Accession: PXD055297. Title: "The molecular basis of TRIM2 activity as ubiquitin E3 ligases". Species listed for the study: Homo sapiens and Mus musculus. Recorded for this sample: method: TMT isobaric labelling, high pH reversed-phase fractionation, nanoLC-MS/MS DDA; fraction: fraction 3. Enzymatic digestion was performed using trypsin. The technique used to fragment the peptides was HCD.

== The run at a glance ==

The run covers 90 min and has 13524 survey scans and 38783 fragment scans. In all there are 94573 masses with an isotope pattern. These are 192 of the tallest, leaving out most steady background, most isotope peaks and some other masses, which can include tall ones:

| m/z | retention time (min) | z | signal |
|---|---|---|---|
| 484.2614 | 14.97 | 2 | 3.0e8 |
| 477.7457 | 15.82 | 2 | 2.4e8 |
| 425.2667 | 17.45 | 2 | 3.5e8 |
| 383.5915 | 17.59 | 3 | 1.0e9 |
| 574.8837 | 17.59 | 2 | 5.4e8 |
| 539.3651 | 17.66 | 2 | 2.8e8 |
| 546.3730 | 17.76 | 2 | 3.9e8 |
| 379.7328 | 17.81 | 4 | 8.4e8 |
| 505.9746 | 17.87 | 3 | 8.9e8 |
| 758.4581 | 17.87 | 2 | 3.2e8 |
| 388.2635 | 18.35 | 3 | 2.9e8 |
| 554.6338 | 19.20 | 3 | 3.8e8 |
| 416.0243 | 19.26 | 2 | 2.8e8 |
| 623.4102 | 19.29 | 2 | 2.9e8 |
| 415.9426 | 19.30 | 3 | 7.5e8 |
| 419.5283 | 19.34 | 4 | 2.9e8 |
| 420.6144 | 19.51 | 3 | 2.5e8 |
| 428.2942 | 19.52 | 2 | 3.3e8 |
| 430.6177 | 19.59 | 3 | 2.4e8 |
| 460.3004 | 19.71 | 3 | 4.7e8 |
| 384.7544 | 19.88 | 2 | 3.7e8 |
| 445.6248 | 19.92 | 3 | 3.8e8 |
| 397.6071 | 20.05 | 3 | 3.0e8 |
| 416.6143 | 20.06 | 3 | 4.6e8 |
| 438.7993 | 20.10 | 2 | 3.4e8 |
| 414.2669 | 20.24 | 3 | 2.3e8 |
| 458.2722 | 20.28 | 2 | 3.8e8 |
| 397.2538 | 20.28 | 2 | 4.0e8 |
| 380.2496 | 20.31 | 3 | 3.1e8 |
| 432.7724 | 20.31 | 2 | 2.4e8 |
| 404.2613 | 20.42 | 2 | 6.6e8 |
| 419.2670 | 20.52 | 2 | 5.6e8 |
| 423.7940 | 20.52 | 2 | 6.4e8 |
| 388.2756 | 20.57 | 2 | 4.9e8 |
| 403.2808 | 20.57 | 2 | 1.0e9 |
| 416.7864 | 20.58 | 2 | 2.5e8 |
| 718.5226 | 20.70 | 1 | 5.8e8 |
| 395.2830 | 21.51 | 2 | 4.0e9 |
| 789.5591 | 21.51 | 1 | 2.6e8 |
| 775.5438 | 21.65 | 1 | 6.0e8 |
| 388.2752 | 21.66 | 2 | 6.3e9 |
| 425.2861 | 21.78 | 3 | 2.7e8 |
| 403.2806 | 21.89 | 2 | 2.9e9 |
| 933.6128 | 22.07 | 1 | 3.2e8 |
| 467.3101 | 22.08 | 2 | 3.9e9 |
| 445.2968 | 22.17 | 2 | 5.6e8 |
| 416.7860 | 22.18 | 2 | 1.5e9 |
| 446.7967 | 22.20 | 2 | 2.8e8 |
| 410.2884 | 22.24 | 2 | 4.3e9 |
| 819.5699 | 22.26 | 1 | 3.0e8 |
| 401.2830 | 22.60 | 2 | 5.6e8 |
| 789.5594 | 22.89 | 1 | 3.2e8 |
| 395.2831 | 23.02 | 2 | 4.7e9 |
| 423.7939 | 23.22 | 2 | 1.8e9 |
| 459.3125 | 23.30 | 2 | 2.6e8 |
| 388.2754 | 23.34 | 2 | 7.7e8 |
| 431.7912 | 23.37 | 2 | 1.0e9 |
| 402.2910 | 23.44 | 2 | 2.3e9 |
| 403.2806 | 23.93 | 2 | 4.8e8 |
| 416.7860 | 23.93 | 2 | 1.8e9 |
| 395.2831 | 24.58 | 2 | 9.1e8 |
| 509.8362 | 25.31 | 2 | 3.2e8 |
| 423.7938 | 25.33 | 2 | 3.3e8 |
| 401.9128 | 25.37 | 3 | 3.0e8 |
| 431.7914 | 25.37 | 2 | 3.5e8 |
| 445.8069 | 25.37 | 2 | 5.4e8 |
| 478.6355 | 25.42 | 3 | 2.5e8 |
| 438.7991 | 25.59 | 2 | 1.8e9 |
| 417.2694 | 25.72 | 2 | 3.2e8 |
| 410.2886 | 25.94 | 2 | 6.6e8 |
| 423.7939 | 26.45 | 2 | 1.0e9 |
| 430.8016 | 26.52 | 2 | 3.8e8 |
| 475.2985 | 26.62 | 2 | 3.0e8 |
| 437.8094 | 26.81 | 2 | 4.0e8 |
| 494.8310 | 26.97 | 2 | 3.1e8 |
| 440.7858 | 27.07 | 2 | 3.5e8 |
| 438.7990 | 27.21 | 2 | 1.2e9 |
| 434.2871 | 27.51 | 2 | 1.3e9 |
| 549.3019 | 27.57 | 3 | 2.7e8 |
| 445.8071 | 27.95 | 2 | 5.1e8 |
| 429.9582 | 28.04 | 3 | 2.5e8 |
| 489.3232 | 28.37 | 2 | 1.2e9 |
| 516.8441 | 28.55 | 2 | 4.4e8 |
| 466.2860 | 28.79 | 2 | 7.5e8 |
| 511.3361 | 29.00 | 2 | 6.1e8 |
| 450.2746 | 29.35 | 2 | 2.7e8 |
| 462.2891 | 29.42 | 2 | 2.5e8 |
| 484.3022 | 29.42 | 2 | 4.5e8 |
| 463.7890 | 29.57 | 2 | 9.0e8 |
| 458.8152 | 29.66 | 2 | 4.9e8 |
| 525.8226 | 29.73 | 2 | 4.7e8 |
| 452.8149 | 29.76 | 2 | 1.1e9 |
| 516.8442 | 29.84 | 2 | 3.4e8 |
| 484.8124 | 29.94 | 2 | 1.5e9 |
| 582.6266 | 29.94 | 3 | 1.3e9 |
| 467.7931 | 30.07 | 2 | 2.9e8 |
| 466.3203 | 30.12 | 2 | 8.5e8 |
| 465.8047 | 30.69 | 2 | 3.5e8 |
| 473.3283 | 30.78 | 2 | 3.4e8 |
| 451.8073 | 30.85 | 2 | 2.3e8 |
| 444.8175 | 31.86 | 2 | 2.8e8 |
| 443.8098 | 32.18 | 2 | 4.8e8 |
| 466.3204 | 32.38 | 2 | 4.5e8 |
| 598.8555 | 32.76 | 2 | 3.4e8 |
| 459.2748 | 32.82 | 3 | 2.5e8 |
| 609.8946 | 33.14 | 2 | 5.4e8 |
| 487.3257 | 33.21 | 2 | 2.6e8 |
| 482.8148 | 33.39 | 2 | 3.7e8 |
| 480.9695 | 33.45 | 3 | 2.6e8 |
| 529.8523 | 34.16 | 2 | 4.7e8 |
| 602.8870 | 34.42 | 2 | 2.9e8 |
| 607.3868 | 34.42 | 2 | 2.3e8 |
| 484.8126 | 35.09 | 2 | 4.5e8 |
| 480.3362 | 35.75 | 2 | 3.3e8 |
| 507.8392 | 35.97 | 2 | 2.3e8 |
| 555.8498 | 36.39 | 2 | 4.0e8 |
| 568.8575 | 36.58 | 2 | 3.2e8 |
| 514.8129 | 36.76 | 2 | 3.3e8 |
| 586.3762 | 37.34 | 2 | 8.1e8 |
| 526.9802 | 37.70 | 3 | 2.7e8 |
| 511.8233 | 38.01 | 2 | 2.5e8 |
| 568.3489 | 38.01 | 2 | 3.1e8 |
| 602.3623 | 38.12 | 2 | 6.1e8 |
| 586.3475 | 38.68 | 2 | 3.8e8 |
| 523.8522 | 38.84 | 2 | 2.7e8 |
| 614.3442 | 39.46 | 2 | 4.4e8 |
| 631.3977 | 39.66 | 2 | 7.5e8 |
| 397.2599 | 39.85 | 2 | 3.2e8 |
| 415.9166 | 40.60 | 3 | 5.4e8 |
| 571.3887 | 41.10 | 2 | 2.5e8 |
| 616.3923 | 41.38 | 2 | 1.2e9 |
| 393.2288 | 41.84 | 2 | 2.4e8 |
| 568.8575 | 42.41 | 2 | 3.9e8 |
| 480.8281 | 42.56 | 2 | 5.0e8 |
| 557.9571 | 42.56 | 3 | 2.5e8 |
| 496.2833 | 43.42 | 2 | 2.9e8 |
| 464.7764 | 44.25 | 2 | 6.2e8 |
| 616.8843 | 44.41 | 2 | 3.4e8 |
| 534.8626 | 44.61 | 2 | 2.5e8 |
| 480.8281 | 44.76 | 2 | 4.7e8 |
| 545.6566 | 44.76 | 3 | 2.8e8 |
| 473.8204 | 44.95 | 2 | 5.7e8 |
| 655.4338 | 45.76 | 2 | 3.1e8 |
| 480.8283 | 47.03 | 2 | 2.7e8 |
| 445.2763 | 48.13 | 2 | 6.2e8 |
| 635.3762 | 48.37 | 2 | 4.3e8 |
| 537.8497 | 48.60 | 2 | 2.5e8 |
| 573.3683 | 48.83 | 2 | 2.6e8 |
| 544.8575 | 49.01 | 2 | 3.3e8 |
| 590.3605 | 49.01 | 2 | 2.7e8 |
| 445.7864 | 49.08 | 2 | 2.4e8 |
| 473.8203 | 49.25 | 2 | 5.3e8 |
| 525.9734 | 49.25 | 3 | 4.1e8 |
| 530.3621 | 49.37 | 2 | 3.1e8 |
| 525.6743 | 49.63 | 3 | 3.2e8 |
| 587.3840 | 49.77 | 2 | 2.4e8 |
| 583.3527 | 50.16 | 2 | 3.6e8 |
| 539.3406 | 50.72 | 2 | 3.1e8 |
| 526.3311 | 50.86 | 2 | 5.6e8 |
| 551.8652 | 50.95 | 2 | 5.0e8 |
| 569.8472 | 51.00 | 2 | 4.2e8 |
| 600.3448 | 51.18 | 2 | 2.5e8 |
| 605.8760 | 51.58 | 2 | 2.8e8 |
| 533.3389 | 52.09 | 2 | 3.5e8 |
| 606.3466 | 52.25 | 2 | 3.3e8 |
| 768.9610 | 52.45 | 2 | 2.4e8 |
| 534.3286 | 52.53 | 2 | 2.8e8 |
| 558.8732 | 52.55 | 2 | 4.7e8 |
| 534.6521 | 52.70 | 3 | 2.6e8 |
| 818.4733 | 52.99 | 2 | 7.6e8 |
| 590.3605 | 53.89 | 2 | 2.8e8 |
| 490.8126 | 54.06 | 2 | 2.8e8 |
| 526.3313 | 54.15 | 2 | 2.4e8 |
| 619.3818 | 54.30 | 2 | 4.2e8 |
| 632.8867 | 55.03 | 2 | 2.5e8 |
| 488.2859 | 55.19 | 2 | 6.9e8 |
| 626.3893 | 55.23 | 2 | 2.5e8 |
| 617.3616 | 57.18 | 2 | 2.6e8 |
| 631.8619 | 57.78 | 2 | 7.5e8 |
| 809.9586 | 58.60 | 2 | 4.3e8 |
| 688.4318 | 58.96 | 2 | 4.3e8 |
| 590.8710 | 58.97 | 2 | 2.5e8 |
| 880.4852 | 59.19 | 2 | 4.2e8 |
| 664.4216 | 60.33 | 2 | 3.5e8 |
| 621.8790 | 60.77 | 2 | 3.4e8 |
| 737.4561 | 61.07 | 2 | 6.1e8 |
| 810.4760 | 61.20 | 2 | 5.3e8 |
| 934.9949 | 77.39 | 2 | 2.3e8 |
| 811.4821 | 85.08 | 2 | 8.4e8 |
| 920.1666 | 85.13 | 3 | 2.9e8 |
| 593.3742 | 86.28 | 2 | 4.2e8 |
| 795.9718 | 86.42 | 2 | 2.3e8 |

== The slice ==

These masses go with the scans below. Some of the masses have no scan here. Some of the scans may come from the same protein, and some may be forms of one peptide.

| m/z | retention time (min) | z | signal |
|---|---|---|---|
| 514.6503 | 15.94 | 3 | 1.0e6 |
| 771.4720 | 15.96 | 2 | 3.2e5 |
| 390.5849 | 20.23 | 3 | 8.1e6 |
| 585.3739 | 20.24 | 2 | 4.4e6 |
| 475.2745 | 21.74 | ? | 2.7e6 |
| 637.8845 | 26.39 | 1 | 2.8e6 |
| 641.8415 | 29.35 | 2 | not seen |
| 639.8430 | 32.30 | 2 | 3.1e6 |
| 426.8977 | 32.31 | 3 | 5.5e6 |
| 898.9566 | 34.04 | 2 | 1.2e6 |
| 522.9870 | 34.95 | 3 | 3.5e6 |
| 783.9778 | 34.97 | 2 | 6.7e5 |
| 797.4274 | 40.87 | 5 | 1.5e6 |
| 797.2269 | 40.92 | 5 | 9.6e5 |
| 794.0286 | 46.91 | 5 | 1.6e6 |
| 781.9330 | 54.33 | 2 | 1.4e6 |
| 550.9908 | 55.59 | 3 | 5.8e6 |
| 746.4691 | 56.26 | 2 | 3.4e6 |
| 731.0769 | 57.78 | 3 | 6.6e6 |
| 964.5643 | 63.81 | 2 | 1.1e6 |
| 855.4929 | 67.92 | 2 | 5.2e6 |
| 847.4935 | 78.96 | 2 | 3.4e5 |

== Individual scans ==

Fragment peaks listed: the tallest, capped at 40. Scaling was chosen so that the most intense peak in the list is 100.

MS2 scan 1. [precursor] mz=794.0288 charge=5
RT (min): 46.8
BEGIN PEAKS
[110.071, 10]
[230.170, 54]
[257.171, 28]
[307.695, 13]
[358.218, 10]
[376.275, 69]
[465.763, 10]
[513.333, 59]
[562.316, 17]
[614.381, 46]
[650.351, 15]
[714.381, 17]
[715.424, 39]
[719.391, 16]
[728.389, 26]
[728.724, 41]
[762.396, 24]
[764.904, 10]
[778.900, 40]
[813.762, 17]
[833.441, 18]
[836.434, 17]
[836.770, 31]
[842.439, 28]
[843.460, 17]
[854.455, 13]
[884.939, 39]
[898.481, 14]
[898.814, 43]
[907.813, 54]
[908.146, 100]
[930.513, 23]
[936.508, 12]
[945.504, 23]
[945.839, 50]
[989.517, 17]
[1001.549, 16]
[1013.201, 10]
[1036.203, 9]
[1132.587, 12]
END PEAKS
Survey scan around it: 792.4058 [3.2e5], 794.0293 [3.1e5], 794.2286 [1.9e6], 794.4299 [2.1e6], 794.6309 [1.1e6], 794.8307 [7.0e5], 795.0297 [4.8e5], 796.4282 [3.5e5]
Assignments:
- 376.28: y1 +K[+229.1629]
- 513.33: y2 +H
- 257.17: y2(2+)
- 614.38: y3 +T
- 307.70: y3(2+)
- 715.42: y4 +T
- 358.22: y4(2+)
- 930.51: y6 +SQ
- 465.76: y6(2+)
- 1001.55: y7 +A
- 1132.59: y8 +M
- 562.32: b3 +[+229.1629]-GFQ
- 650.35: b10(2+)
- 714.38: b11(2+) +Q
- 778.90: b12(2+) +E
- 884.94: b14(2+) +PD
- 728.39: b16(3+) +GK[+229.1629]
- 842.44: b20(3+)
- 907.81: b22(3+) +PV
- 945.50: b23(3+) +I
- 110.07: imm H
- 230.17: cleaved tag
- 728.72: b16(3+) 13C
- 908.15: b22(3+) 13C
- 945.84: b23(3+) 13C
Potential peptides: {"[+229.1629]-GFQPSRPTAQQEPDGK[+229.1629]PASSPVIMASQTTHK[+229.1629]": "almost certain"}

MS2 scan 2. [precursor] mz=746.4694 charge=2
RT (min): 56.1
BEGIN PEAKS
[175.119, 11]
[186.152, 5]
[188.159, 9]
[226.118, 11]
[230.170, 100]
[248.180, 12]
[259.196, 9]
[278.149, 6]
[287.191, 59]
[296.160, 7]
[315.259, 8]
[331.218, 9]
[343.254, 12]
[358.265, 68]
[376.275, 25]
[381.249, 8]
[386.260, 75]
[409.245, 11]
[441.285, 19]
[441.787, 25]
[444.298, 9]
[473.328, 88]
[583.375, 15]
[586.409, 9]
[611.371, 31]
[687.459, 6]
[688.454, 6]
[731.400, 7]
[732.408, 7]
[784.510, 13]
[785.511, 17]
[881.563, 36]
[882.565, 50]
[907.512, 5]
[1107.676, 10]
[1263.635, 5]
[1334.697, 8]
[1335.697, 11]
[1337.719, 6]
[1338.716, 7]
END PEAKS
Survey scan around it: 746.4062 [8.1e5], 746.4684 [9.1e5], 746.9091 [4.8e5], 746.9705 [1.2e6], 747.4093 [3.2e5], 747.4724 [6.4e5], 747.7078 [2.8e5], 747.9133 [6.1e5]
Assignments:
- 376.28: y1 +K[+229.1629]
- 473.33: y2 +P
- 586.41: y3 +L
- 687.46: y4 +T
- 784.51: y5 +P
- 881.56: y6 +P
- 441.29: y6(2+)
- 287.19: b1 +[+229.1629]-G
- 386.26: b2 +V
- 611.37: b4 +PQ
- 259.20: a1
- 358.27: a2
- 583.38: a4
- 226.12: internal PQ
- 278.15: internal PPT-H2O
- 296.16: internal PPT
- 409.25: internal PPTL
- 230.17: cleaved tag
Potential peptides: {"[+229.1629]-GVPQPPTLPK[+229.1629]": "almost certain"}

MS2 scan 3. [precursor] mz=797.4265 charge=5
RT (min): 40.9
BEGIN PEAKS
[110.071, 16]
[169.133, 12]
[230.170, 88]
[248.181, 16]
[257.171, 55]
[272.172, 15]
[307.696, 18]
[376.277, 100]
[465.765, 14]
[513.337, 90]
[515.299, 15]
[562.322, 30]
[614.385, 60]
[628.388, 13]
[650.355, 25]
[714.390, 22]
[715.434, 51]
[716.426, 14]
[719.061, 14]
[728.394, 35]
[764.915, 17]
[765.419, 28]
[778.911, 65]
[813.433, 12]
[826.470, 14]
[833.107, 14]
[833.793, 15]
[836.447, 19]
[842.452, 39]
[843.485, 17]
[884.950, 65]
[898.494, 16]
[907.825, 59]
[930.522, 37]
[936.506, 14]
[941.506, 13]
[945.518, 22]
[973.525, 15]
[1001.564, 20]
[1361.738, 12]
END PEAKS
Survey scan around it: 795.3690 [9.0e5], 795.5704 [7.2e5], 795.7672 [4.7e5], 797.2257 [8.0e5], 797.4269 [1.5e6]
Assignments:
- 376.28: y1 +K[+229.1629]
- 513.34: y2 +H
- 257.17: y2(2+)
- 614.39: y3 +T
- 307.70: y3(2+)
- 715.43: y4 +T
- 843.49: y5 +Q
- 930.52: y6 +S
- 465.77: y6(2+)
- 1001.56: y7 +A
- 562.32: b3 +[+229.1629]-GFQ
- 650.36: b10(2+)
- 714.39: b11(2+) +Q
- 778.91: b12(2+) +E
- 884.95: b14(2+) +PD
- 728.39: b16(3+) +GK[+229.1629]
- 813.43: b19(3+) +PAS
- 842.45: b20(3+) +S
- 907.83: b22(3+) +PV
- 945.52: b23(3+) +I
- 826.47: y5-NH3
- 110.07: imm H
- 230.17: cleaved tag
Potential peptides: {"[+229.1629]-GFQPSRPTAQQEPDGK[+229.1629]PASSPVIM[+15.9949]ASQTTHK[+229.1629] at M+1": "more likely than not", "[+229.1629]-GFQPSRPTAQQEPDGK[+229.1629]P[+15.9949]ASSPVIMASQTTHK[+229.1629] at M+1": "less likely", "[+229.1629]-GFQPSRPTAQQEPDGK[+229.1629]PASSP[+15.9949]VIMASQTTHK[+229.1629] at M+1": "less likely"}
The site of the modification is ambiguous.

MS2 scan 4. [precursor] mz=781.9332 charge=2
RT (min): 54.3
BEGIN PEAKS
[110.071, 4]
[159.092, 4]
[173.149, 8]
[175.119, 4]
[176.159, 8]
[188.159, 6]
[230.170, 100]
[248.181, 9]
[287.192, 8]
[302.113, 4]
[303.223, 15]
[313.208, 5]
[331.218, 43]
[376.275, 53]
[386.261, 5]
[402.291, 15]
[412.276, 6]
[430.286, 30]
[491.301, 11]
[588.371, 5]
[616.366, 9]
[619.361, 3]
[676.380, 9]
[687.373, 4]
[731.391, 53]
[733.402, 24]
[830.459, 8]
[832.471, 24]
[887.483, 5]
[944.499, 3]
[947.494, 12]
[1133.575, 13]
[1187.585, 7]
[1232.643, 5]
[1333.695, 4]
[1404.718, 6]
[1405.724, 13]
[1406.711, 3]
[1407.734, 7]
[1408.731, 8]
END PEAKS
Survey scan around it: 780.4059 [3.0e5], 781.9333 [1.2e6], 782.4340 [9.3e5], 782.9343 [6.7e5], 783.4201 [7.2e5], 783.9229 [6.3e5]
Assignments:
- 376.28: y1 +K[+229.1629]
- 491.30: y2 +D
- 619.36: y3 +Q
- 676.38: y4 +G
- 733.40: y5 +G
- 832.47: y6 +V
- 947.49: y7 +D
- 1133.58: y8 +W
- 1232.64: y9 +V
- 331.22: b1 +[+229.1629]-T
- 430.29: b2 +V
- 616.37: b3 +W
- 731.39: b4 +D
- 830.46: b5 +V
- 887.48: b6 +G
- 944.50: b7 +G
- 1187.59: b9 +QD
- 412.28: b2-H2O
- 303.22: a1
- 402.29: a2
- 588.37: a3
- 302.11: internal WD
- 159.09: imm W
- 230.17: cleaved tag
Potential peptides: {"[+229.1629]-TVWDVGGQDK[+229.1629]": "almost certain"}

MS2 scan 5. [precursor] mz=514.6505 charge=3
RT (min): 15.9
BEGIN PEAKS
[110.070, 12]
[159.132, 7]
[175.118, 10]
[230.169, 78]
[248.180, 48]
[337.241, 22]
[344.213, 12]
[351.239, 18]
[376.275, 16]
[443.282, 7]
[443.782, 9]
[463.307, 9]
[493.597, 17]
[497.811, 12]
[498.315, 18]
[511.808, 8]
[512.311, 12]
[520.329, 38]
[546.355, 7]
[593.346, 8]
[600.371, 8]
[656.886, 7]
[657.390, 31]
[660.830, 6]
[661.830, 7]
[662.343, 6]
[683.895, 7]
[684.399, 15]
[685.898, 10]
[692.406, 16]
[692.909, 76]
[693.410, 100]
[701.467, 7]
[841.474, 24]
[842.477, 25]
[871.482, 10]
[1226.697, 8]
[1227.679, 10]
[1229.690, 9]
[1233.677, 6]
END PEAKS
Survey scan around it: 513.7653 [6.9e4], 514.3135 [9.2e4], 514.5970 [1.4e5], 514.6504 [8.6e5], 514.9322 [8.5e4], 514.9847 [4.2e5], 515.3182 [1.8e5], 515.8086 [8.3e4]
Assignments:
- 376.28: y1 +K[+229.1629]
- 463.31: y2 +S
- 520.33: y3 +G
- 657.39: y4 +H
- 841.47: y6 +PS
- 344.21: b1 +[+229.1629]-N
- 701.47: b2 +K[+229.1629]
- 351.24: b2(2+)
- 443.28: b4(2+) +PS
- 511.81: b5(2+) +H
- 110.07: imm H
- 230.17: cleaved tag
- 842.48: y6 13C
Potential peptides: {"[+229.1629]-NK[+229.1629]PSHGSK[+229.1629]": "almost certain"}

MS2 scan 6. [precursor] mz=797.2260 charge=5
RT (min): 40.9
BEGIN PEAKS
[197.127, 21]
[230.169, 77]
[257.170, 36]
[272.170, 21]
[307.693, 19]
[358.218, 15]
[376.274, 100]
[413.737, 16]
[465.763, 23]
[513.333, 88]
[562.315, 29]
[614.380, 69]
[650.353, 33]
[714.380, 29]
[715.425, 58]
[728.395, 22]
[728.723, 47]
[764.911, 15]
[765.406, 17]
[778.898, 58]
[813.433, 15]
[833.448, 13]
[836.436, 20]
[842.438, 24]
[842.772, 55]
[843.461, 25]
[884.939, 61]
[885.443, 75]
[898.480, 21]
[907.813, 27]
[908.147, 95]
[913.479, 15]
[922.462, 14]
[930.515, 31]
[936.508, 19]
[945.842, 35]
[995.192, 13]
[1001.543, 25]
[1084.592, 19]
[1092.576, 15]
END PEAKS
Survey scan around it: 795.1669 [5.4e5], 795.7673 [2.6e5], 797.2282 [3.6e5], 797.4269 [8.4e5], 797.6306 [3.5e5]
Relative to scan 1, this peptide measures about 15.99 Da heavier. Recurring here: that scan's y2(2+), y3, y3(2+), y4, y4(2+), y6, y6(2+) and y7.
Assignments:
- 376.27: y1 +K[+229.1629]
- 513.33: y2 +H
- 257.17: y2(2+)
- 614.38: y3 +T
- 307.69: y3(2+)
- 715.43: y4 +T
- 358.22: y4(2+)
- 930.52: y6 +SQ
- 465.76: y6(2+)
- 1001.54: y7 +A
- 995.19: y24(3+)
- 562.32: b3 +[+229.1629]-GFQ
- 650.35: b10(2+)
- 714.38: b11(2+) +Q
- 778.90: b12(2+) +E
- 884.94: b14(2+) +PD
- 728.40: b16(3+) +GK[+229.1629]
- 813.43: b19(3+) +PAS
- 842.44: b20(3+) +S
- 907.81: b22(3+) +PV
- 413.74: y5-NH3(2+)
- 913.48: y6-NH3
- 1084.59: y8-CH4SO
- 197.13: internal PV
- 230.17: cleaved tag
- 728.72: b16(3+) 13C
- 842.77: b20(3+) 13C
- 885.44: b14(2+) 13C
Potential peptides: {"[+229.1629]-GFQPSRPTAQQEPDGK[+229.1629]PASSPVIM[+15.9949]ASQTTHK[+229.1629]": "almost certain"}

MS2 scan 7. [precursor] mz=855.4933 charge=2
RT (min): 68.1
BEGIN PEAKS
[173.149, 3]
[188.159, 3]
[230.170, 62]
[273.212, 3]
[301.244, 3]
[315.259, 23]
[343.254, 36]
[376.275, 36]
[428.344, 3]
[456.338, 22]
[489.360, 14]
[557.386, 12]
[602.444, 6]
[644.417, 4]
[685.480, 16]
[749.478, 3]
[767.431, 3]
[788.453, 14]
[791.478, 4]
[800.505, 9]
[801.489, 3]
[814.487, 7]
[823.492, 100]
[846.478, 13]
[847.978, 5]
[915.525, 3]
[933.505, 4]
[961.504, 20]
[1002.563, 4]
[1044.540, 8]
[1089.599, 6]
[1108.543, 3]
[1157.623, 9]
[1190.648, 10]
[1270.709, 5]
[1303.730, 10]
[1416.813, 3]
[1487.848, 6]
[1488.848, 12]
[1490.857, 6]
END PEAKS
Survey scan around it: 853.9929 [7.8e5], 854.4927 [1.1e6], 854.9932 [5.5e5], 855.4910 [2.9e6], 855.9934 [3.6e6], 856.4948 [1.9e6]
Assignments:
- 376.28: y1 +K[+229.1629]
- 489.36: y2 +I
- 602.44: y3 +L
- 749.48: y4 +M[+15.9949]
- 343.25: b1 +[+229.1629]-I
- 456.34: b2 +L
- 557.39: b3 +T
- 644.42: b4 +S
- 846.48: b6 +SD
- 961.50: b7 +D
- 1108.54: b8 +M[+15.9949]
- 685.48: y4-CH4SO
- 800.51: y5-CH4SO
- 1002.56: y7-CH4SO
- 1089.60: y8-CH4SO
- 1190.65: y9-CH4SO
- 1303.73: y10-CH4SO
- 1044.54: b8-CH4SO
- 1157.62: b9-CH4SO
- 1270.71: b10-CH4SO
- 315.26: a1
- 428.34: a2
- 933.51: a7
- 823.49: parent-CH4SO(2+)
- 230.17: cleaved tag
Potential peptides: {"[+229.1629]-ILTSSDDM[+15.9949]LIK[+229.1629]": "almost certain"}

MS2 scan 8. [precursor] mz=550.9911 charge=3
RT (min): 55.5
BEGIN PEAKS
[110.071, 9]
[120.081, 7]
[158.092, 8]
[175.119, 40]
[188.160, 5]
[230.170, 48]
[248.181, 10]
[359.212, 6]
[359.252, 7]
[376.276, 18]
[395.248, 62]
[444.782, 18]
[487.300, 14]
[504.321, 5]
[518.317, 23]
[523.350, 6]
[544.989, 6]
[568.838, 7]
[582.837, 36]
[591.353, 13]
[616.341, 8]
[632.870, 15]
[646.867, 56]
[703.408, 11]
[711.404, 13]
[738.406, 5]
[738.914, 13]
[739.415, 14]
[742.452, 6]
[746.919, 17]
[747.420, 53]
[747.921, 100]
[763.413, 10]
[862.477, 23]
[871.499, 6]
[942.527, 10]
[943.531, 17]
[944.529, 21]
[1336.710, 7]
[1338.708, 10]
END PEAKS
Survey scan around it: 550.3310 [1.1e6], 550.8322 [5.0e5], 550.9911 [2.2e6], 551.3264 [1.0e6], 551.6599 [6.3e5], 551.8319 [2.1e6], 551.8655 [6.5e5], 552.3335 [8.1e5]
Assignments:
- 175.12: y1 +R
- 487.30: y4 +QLA
- 616.34: y5 +E
- 763.41: y6 +F
- 862.48: y7 +V
- 395.25: b3(2+) +[+229.1629]-SK[+229.1629]D
- 444.78: b4(2+) +V
- 518.32: b5(2+) +F
- 582.84: b6(2+) +E
- 646.87: b7(2+) +Q
- 703.41: b8(2+) +L
- 158.09: y1-NH3
- 544.99: parent-H2O(3+)
- 120.08: imm F
- 230.17: cleaved tag
Potential peptides: {"[+229.1629]-SK[+229.1629]DVFEQLAR": "almost certain"}

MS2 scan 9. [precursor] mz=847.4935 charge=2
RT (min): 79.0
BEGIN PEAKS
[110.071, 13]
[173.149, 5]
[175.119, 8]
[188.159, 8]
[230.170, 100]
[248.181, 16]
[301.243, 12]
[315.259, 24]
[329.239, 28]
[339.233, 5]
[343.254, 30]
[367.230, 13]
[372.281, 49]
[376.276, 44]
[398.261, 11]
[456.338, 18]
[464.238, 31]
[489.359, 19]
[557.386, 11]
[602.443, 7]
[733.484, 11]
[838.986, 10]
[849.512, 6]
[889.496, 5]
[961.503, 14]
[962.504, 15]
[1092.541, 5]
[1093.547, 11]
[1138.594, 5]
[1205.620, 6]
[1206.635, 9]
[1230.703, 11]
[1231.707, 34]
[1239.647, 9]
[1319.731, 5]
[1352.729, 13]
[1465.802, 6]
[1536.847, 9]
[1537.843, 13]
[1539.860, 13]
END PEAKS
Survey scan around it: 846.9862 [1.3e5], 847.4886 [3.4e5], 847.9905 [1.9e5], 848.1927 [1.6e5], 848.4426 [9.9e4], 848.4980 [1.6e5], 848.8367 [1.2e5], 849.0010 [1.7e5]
Compared with scan 7, the neutral mass is about 16.00 Da lighter. The peaks in common include scan 7's b1, b2, b3, b7, y1, y2 and y3. Moved by the same mass: that scan's b8 to 1092.54, y4 to 733.48.
Assignments:
- 376.28: y1 +K[+229.1629]
- 489.36: y2 +I
- 602.44: y3 +L
- 733.48: y4 +M
- 343.25: b1 +[+229.1629]-I
- 456.34: b2 +L
- 557.39: b3 +T
- 961.50: b7
- 1092.54: b8 +M
- 1205.62: b9 +L
- 315.26: a1
- 838.99: parent-NH3(2+)
- 230.17: cleaved tag
- 962.50: b7 13C
Potential peptides: {"[+229.1629]-ILTSSDDMLIK[+229.1629]": "almost certain"}

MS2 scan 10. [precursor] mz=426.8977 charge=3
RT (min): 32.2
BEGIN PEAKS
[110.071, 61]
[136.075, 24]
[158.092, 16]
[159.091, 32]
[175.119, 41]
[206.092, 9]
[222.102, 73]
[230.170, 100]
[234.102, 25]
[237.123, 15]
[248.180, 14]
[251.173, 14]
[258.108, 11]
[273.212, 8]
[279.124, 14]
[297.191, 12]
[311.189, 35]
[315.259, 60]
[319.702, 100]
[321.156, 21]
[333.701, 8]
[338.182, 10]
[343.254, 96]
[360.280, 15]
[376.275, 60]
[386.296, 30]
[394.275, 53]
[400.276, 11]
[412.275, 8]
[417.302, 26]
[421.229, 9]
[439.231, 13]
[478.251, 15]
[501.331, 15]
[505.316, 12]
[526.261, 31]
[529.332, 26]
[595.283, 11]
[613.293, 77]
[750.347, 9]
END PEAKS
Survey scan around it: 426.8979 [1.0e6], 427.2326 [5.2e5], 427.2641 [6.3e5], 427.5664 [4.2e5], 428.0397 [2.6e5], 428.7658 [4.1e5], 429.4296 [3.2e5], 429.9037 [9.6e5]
Assignments:
- 175.12: y1 +R
- 338.18: y2 +Y
- 439.23: y3 +T
- 526.26: y4 +S
- 613.29: y5 +S
- 750.35: y6 +H
- 343.25: b1 +[+229.1629]-I
- 529.33: b2 +W
- 333.70: b3(2+) +H
- 158.09: y1-NH3
- 321.16: y2-NH3
- 595.28: y5-H2O
- 315.26: a1
- 110.07: imm H
- 136.08: imm Y
- 159.09: imm W
- 230.17: cleaved tag
Potential peptides: {"[+229.1629]-IWHSSTYR": "almost certain"}

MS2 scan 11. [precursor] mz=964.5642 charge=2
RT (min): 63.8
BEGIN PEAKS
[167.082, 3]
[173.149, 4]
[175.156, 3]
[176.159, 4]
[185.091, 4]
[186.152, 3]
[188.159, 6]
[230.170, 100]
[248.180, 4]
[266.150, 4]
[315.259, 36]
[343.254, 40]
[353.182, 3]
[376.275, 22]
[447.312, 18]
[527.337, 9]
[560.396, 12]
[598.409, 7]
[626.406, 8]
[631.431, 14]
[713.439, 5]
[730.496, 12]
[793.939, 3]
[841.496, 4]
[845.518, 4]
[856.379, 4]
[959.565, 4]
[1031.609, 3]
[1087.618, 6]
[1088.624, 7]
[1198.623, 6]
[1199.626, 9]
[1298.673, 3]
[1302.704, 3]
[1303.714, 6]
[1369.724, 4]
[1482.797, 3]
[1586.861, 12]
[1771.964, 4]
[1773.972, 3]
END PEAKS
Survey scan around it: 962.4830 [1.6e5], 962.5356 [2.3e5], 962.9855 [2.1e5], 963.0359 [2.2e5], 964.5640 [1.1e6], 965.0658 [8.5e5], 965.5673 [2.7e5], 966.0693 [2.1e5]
Assignments:
- 376.28: y1 +K[+229.1629]
- 447.31: y2 +A
- 560.40: y3 +L
- 631.43: y4 +A
- 730.50: y5 +V
- 845.52: y6 +D
- 959.57: y7 +N
- 1087.62: y9 +GA
- 1302.70: y11 +SQ
- 343.25: b1 +[+229.1629]-L
- 527.34: b3 +PS
- 626.41: b4 +V
- 713.44: b5 +S
- 841.50: b6 +Q
- 1198.62: b10
- 315.26: a1
- 598.41: a4
- 167.08: internal PS-H2O
- 185.09: internal PS
- 230.17: cleaved tag
- 1088.62: y9 13C
- 1199.63: b10 13C
Potential peptides: {"[+229.1629]-LPSVSQGANDVALAK[+229.1629]": "almost certain"}

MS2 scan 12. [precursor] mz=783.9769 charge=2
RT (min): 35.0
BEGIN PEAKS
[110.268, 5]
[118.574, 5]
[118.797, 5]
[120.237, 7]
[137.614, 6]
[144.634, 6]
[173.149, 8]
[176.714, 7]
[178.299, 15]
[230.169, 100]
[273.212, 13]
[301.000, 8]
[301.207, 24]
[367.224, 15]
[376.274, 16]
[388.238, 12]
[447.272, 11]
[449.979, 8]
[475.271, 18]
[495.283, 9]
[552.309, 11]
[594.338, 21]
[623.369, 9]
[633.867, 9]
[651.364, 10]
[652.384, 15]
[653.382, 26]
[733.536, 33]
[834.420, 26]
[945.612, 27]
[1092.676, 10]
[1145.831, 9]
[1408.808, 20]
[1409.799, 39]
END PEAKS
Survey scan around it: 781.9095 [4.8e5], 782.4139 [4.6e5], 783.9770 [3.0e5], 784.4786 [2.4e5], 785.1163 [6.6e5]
Assignments:
- 376.27: y1 +K[+229.1629]
- 733.54: y2 +K[+229.1629]
- 945.61: y4 +PD
- 1092.68: y5 +F
- 633.87: y7(2+) +SS
- 301.21: b1 +[+229.1629]-A
- 388.24: b2 +S
- 475.27: b3 +S
- 834.42: b6 +FPD
- 273.21: a1
- 447.27: a3
- 230.17: cleaved tag
Potential peptides: {"[+229.1629]-ASSFPDK[+229.1629]K[+229.1629]": "almost certain"}

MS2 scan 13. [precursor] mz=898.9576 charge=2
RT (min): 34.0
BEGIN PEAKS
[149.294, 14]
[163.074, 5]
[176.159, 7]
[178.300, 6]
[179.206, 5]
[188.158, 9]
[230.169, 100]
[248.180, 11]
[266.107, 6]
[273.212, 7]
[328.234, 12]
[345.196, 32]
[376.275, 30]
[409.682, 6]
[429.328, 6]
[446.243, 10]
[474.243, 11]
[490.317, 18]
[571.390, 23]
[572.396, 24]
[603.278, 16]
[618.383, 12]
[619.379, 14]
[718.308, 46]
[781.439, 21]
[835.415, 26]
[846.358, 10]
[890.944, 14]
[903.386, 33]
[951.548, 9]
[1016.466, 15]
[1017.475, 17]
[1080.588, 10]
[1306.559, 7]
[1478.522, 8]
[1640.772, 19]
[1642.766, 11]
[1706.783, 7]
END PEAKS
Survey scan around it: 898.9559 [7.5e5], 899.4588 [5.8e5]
Assignments:
- 376.28: y1 +K[+229.1629]
- 490.32: y2 +N
- 618.38: y3 +Q
- 781.44: y4 +Y
- 951.55: y6 +GI
- 345.20: b1 +[+229.1629]-D
- 474.24: b2 +E
- 603.28: b3 +E
- 718.31: b4 +D
- 846.36: b5 +Q
- 903.39: b6 +G
- 1016.47: b7 +I
- 446.24: a2
- 230.17: cleaved tag
- 1017.48: b7 13C
Potential peptides: {"[+229.1629]-DEEDQGIYQNK[+229.1629]": "almost certain"}

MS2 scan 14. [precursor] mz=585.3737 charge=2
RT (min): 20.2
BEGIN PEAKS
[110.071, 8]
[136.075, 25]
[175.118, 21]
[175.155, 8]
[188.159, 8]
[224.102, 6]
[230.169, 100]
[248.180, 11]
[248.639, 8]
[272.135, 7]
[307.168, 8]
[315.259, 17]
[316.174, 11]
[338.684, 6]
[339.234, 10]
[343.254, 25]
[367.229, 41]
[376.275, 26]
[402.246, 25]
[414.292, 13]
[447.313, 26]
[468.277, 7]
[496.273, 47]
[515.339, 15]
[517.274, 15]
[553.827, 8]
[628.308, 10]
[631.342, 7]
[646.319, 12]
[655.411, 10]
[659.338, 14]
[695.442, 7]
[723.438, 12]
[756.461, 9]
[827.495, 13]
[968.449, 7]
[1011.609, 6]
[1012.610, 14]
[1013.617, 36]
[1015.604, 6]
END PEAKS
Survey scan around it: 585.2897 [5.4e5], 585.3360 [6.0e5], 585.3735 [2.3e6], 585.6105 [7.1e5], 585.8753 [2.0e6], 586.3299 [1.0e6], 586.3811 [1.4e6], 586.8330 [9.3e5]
Assignments:
- 376.28: y1 +K[+229.1629]
- 447.31: y2 +A
- 655.41: y4 +AH
- 756.46: y5 +T
- 827.50: y6 +A
- 343.25: b1 +[+229.1629]-L
- 414.29: b2 +A
- 515.34: b3 +T
- 723.44: b5 +AH
- 315.26: a1
- 695.44: a5
- 110.07: imm H
- 230.17: cleaved tag
Potential peptides: {"[+229.1629]-LATAHAK[+229.1629]": "almost certain"}

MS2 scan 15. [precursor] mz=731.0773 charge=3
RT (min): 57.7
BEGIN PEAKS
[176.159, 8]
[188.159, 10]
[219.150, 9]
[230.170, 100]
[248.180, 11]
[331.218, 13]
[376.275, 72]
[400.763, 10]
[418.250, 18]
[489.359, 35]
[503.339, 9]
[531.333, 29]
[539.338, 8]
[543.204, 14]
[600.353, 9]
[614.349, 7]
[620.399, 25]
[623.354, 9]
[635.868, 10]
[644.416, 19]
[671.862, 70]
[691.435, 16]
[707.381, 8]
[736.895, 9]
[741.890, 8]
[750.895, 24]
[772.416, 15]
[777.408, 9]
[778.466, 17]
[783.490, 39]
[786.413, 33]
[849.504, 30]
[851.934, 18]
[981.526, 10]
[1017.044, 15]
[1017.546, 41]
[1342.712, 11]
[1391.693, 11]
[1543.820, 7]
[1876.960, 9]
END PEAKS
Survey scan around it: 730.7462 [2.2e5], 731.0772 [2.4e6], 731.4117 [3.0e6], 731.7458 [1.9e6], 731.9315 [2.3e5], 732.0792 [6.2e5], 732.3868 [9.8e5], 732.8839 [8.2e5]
Assignments:
- 376.28: y1 +K[+229.1629]
- 489.36: y2 +L
- 620.40: y3 +M
- 691.44: y4 +A
- 778.47: y5 +S
- 849.50: y6 +A
- 1391.69: y12
- 331.22: b1 +[+229.1629]-T
- 418.25: b2 +S
- 531.33: b3 +I
- 644.42: b4 +L
- 400.76: b5(2+) +R
- 614.35: b10(2+)
- 1342.71: b11 +D
- 671.86: b11(2+)
- 707.38: b12(2+) +A
- 750.90: b13(2+) +S
- 786.41: b14(2+) +A
- 851.93: b15(2+) +M
- 783.49: b5-NH3
- 741.89: b13-H2O(2+)
- 777.41: b14-H2O(2+)
- 503.34: a3
- 543.20: internal PGGSED
- 230.17: cleaved tag
Potential peptides: {"[+229.1629]-TSILRPGGSEDASAMLK[+229.1629]": "almost certain"}

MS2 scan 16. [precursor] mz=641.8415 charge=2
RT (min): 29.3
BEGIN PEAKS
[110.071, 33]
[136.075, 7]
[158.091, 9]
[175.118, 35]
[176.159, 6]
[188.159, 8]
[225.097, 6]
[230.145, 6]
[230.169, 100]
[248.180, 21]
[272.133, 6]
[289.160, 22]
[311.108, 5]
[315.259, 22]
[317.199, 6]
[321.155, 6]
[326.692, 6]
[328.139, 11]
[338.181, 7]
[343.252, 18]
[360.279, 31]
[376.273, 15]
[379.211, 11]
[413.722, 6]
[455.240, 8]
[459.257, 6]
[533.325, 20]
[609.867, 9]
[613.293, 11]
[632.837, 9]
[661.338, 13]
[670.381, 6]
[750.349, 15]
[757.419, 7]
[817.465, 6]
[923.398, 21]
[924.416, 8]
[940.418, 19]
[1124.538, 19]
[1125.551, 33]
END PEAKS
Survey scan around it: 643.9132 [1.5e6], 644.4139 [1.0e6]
Relative to scan 10, the neutral mass is about 4.00 Da heavier. Recurring here: that scan's b1, y1, y2, y5 and y6. Shifted by that mass: scan 10's b2 to 533.33.
Assignments:
- 175.12: y1 +R
- 338.18: y2 +Y
- 613.29: y5 +SST
- 750.35: y6 +H
- 940.42: y7 +W[+3.9949]
- 343.25: b1 +[+229.1629]-I
- 533.33: b2 +W[+3.9949]
- 670.38: b3 +H
- 757.42: b4 +S
- 379.21: b4(2+)
- 158.09: y1-NH3
- 321.16: y2-NH3
- 923.40: y7-NH3
- 413.72: b5-H2O(2+)
- 315.26: a1
- 632.84: parent-H2O(2+)
- 225.10: internal HS
- 328.14: internal W[+3.9949]H
- 110.07: imm H
- 136.08: imm Y
- 230.17: cleaved tag
Potential peptides: {"[+229.1629]-IW[+3.9949]HSSTYR": "highly likely"}

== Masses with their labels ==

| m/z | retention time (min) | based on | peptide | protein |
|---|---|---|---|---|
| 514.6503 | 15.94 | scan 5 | [+229.1629]-NK[+229.1629]PSHGSK[+229.1629] | Mllt1 |
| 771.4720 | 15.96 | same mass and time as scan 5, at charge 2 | [+229.1629]-NK[+229.1629]PSHGSK[+229.1629] | Mllt1 |
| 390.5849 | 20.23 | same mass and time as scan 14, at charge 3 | [+229.1629]-LATAHAK[+229.1629] | Mcm3 |
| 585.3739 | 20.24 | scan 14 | [+229.1629]-LATAHAK[+229.1629] | Mcm3 |
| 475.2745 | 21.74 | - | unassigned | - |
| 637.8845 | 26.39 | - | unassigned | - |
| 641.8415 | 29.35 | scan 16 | [+229.1629]-IW[+3.9949]HSSTYR | Copb2 |
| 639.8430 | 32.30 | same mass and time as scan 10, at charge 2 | [+229.1629]-IWHSSTYR | Copb2 |
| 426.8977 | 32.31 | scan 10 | [+229.1629]-IWHSSTYR | Copb2 |
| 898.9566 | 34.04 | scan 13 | [+229.1629]-DEEDQGIYQNK[+229.1629] | Mcm3 |
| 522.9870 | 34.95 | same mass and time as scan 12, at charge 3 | [+229.1629]-ASSFPDK[+229.1629]K[+229.1629] | Mllt1 |
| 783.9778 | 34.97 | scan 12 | [+229.1629]-ASSFPDK[+229.1629]K[+229.1629] | Mllt1 |
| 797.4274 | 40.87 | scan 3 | [+229.1629]-GFQPSRPTAQQEPDGK[+229.1629]PASSPVIM[+15.9949]ASQTTHK[+229.1629] at M+1 (site uncertain) | Copb2 |
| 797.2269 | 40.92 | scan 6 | [+229.1629]-GFQPSRPTAQQEPDGK[+229.1629]PASSPVIM[+15.9949]ASQTTHK[+229.1629] | Copb2 |
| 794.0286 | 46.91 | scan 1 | [+229.1629]-GFQPSRPTAQQEPDGK[+229.1629]PASSPVIMASQTTHK[+229.1629] | Copb2 |
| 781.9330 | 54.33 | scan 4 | [+229.1629]-TVWDVGGQDK[+229.1629] | Arf4 (or a close relative) |
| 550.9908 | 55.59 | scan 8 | [+229.1629]-SK[+229.1629]DVFEQLAR | Mcm3 |
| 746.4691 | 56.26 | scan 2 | [+229.1629]-GVPQPPTLPK[+229.1629] | Mllt1 |
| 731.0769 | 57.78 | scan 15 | [+229.1629]-TSILRPGGSEDASAMLK[+229.1629] | Thop1 |
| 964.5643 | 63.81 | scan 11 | [+229.1629]-LPSVSQGANDVALAK[+229.1629] | Specc1l |
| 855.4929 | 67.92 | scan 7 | [+229.1629]-ILTSSDDM[+15.9949]LIK[+229.1629] | Copb2 |
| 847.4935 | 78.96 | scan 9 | [+229.1629]-ILTSSDDMLIK[+229.1629] | Copb2 |

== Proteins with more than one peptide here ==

- Scans 1, 3, 6, 7, 9, 10 and 16: 3 peptides of Coatomer subunit beta' (Copb2, O55029). These scans cover residues 114-124, 255-262 and 841-871 of its 905 residues.
- Scans 2, 5 and 12: 3 peptides of Btk-PH-domain binding protein (Mllt1, Q9ERL0). These scans cover residues 175-182, 264-273 and 310-317 of its 547 residues.
- Scans 8, 13 and 14: 3 peptides of DNA replication licensing factor MCM3 (Mcm3, P25206). These scans cover residues 25-35, 292-301 and 624-630 of its 812 residues.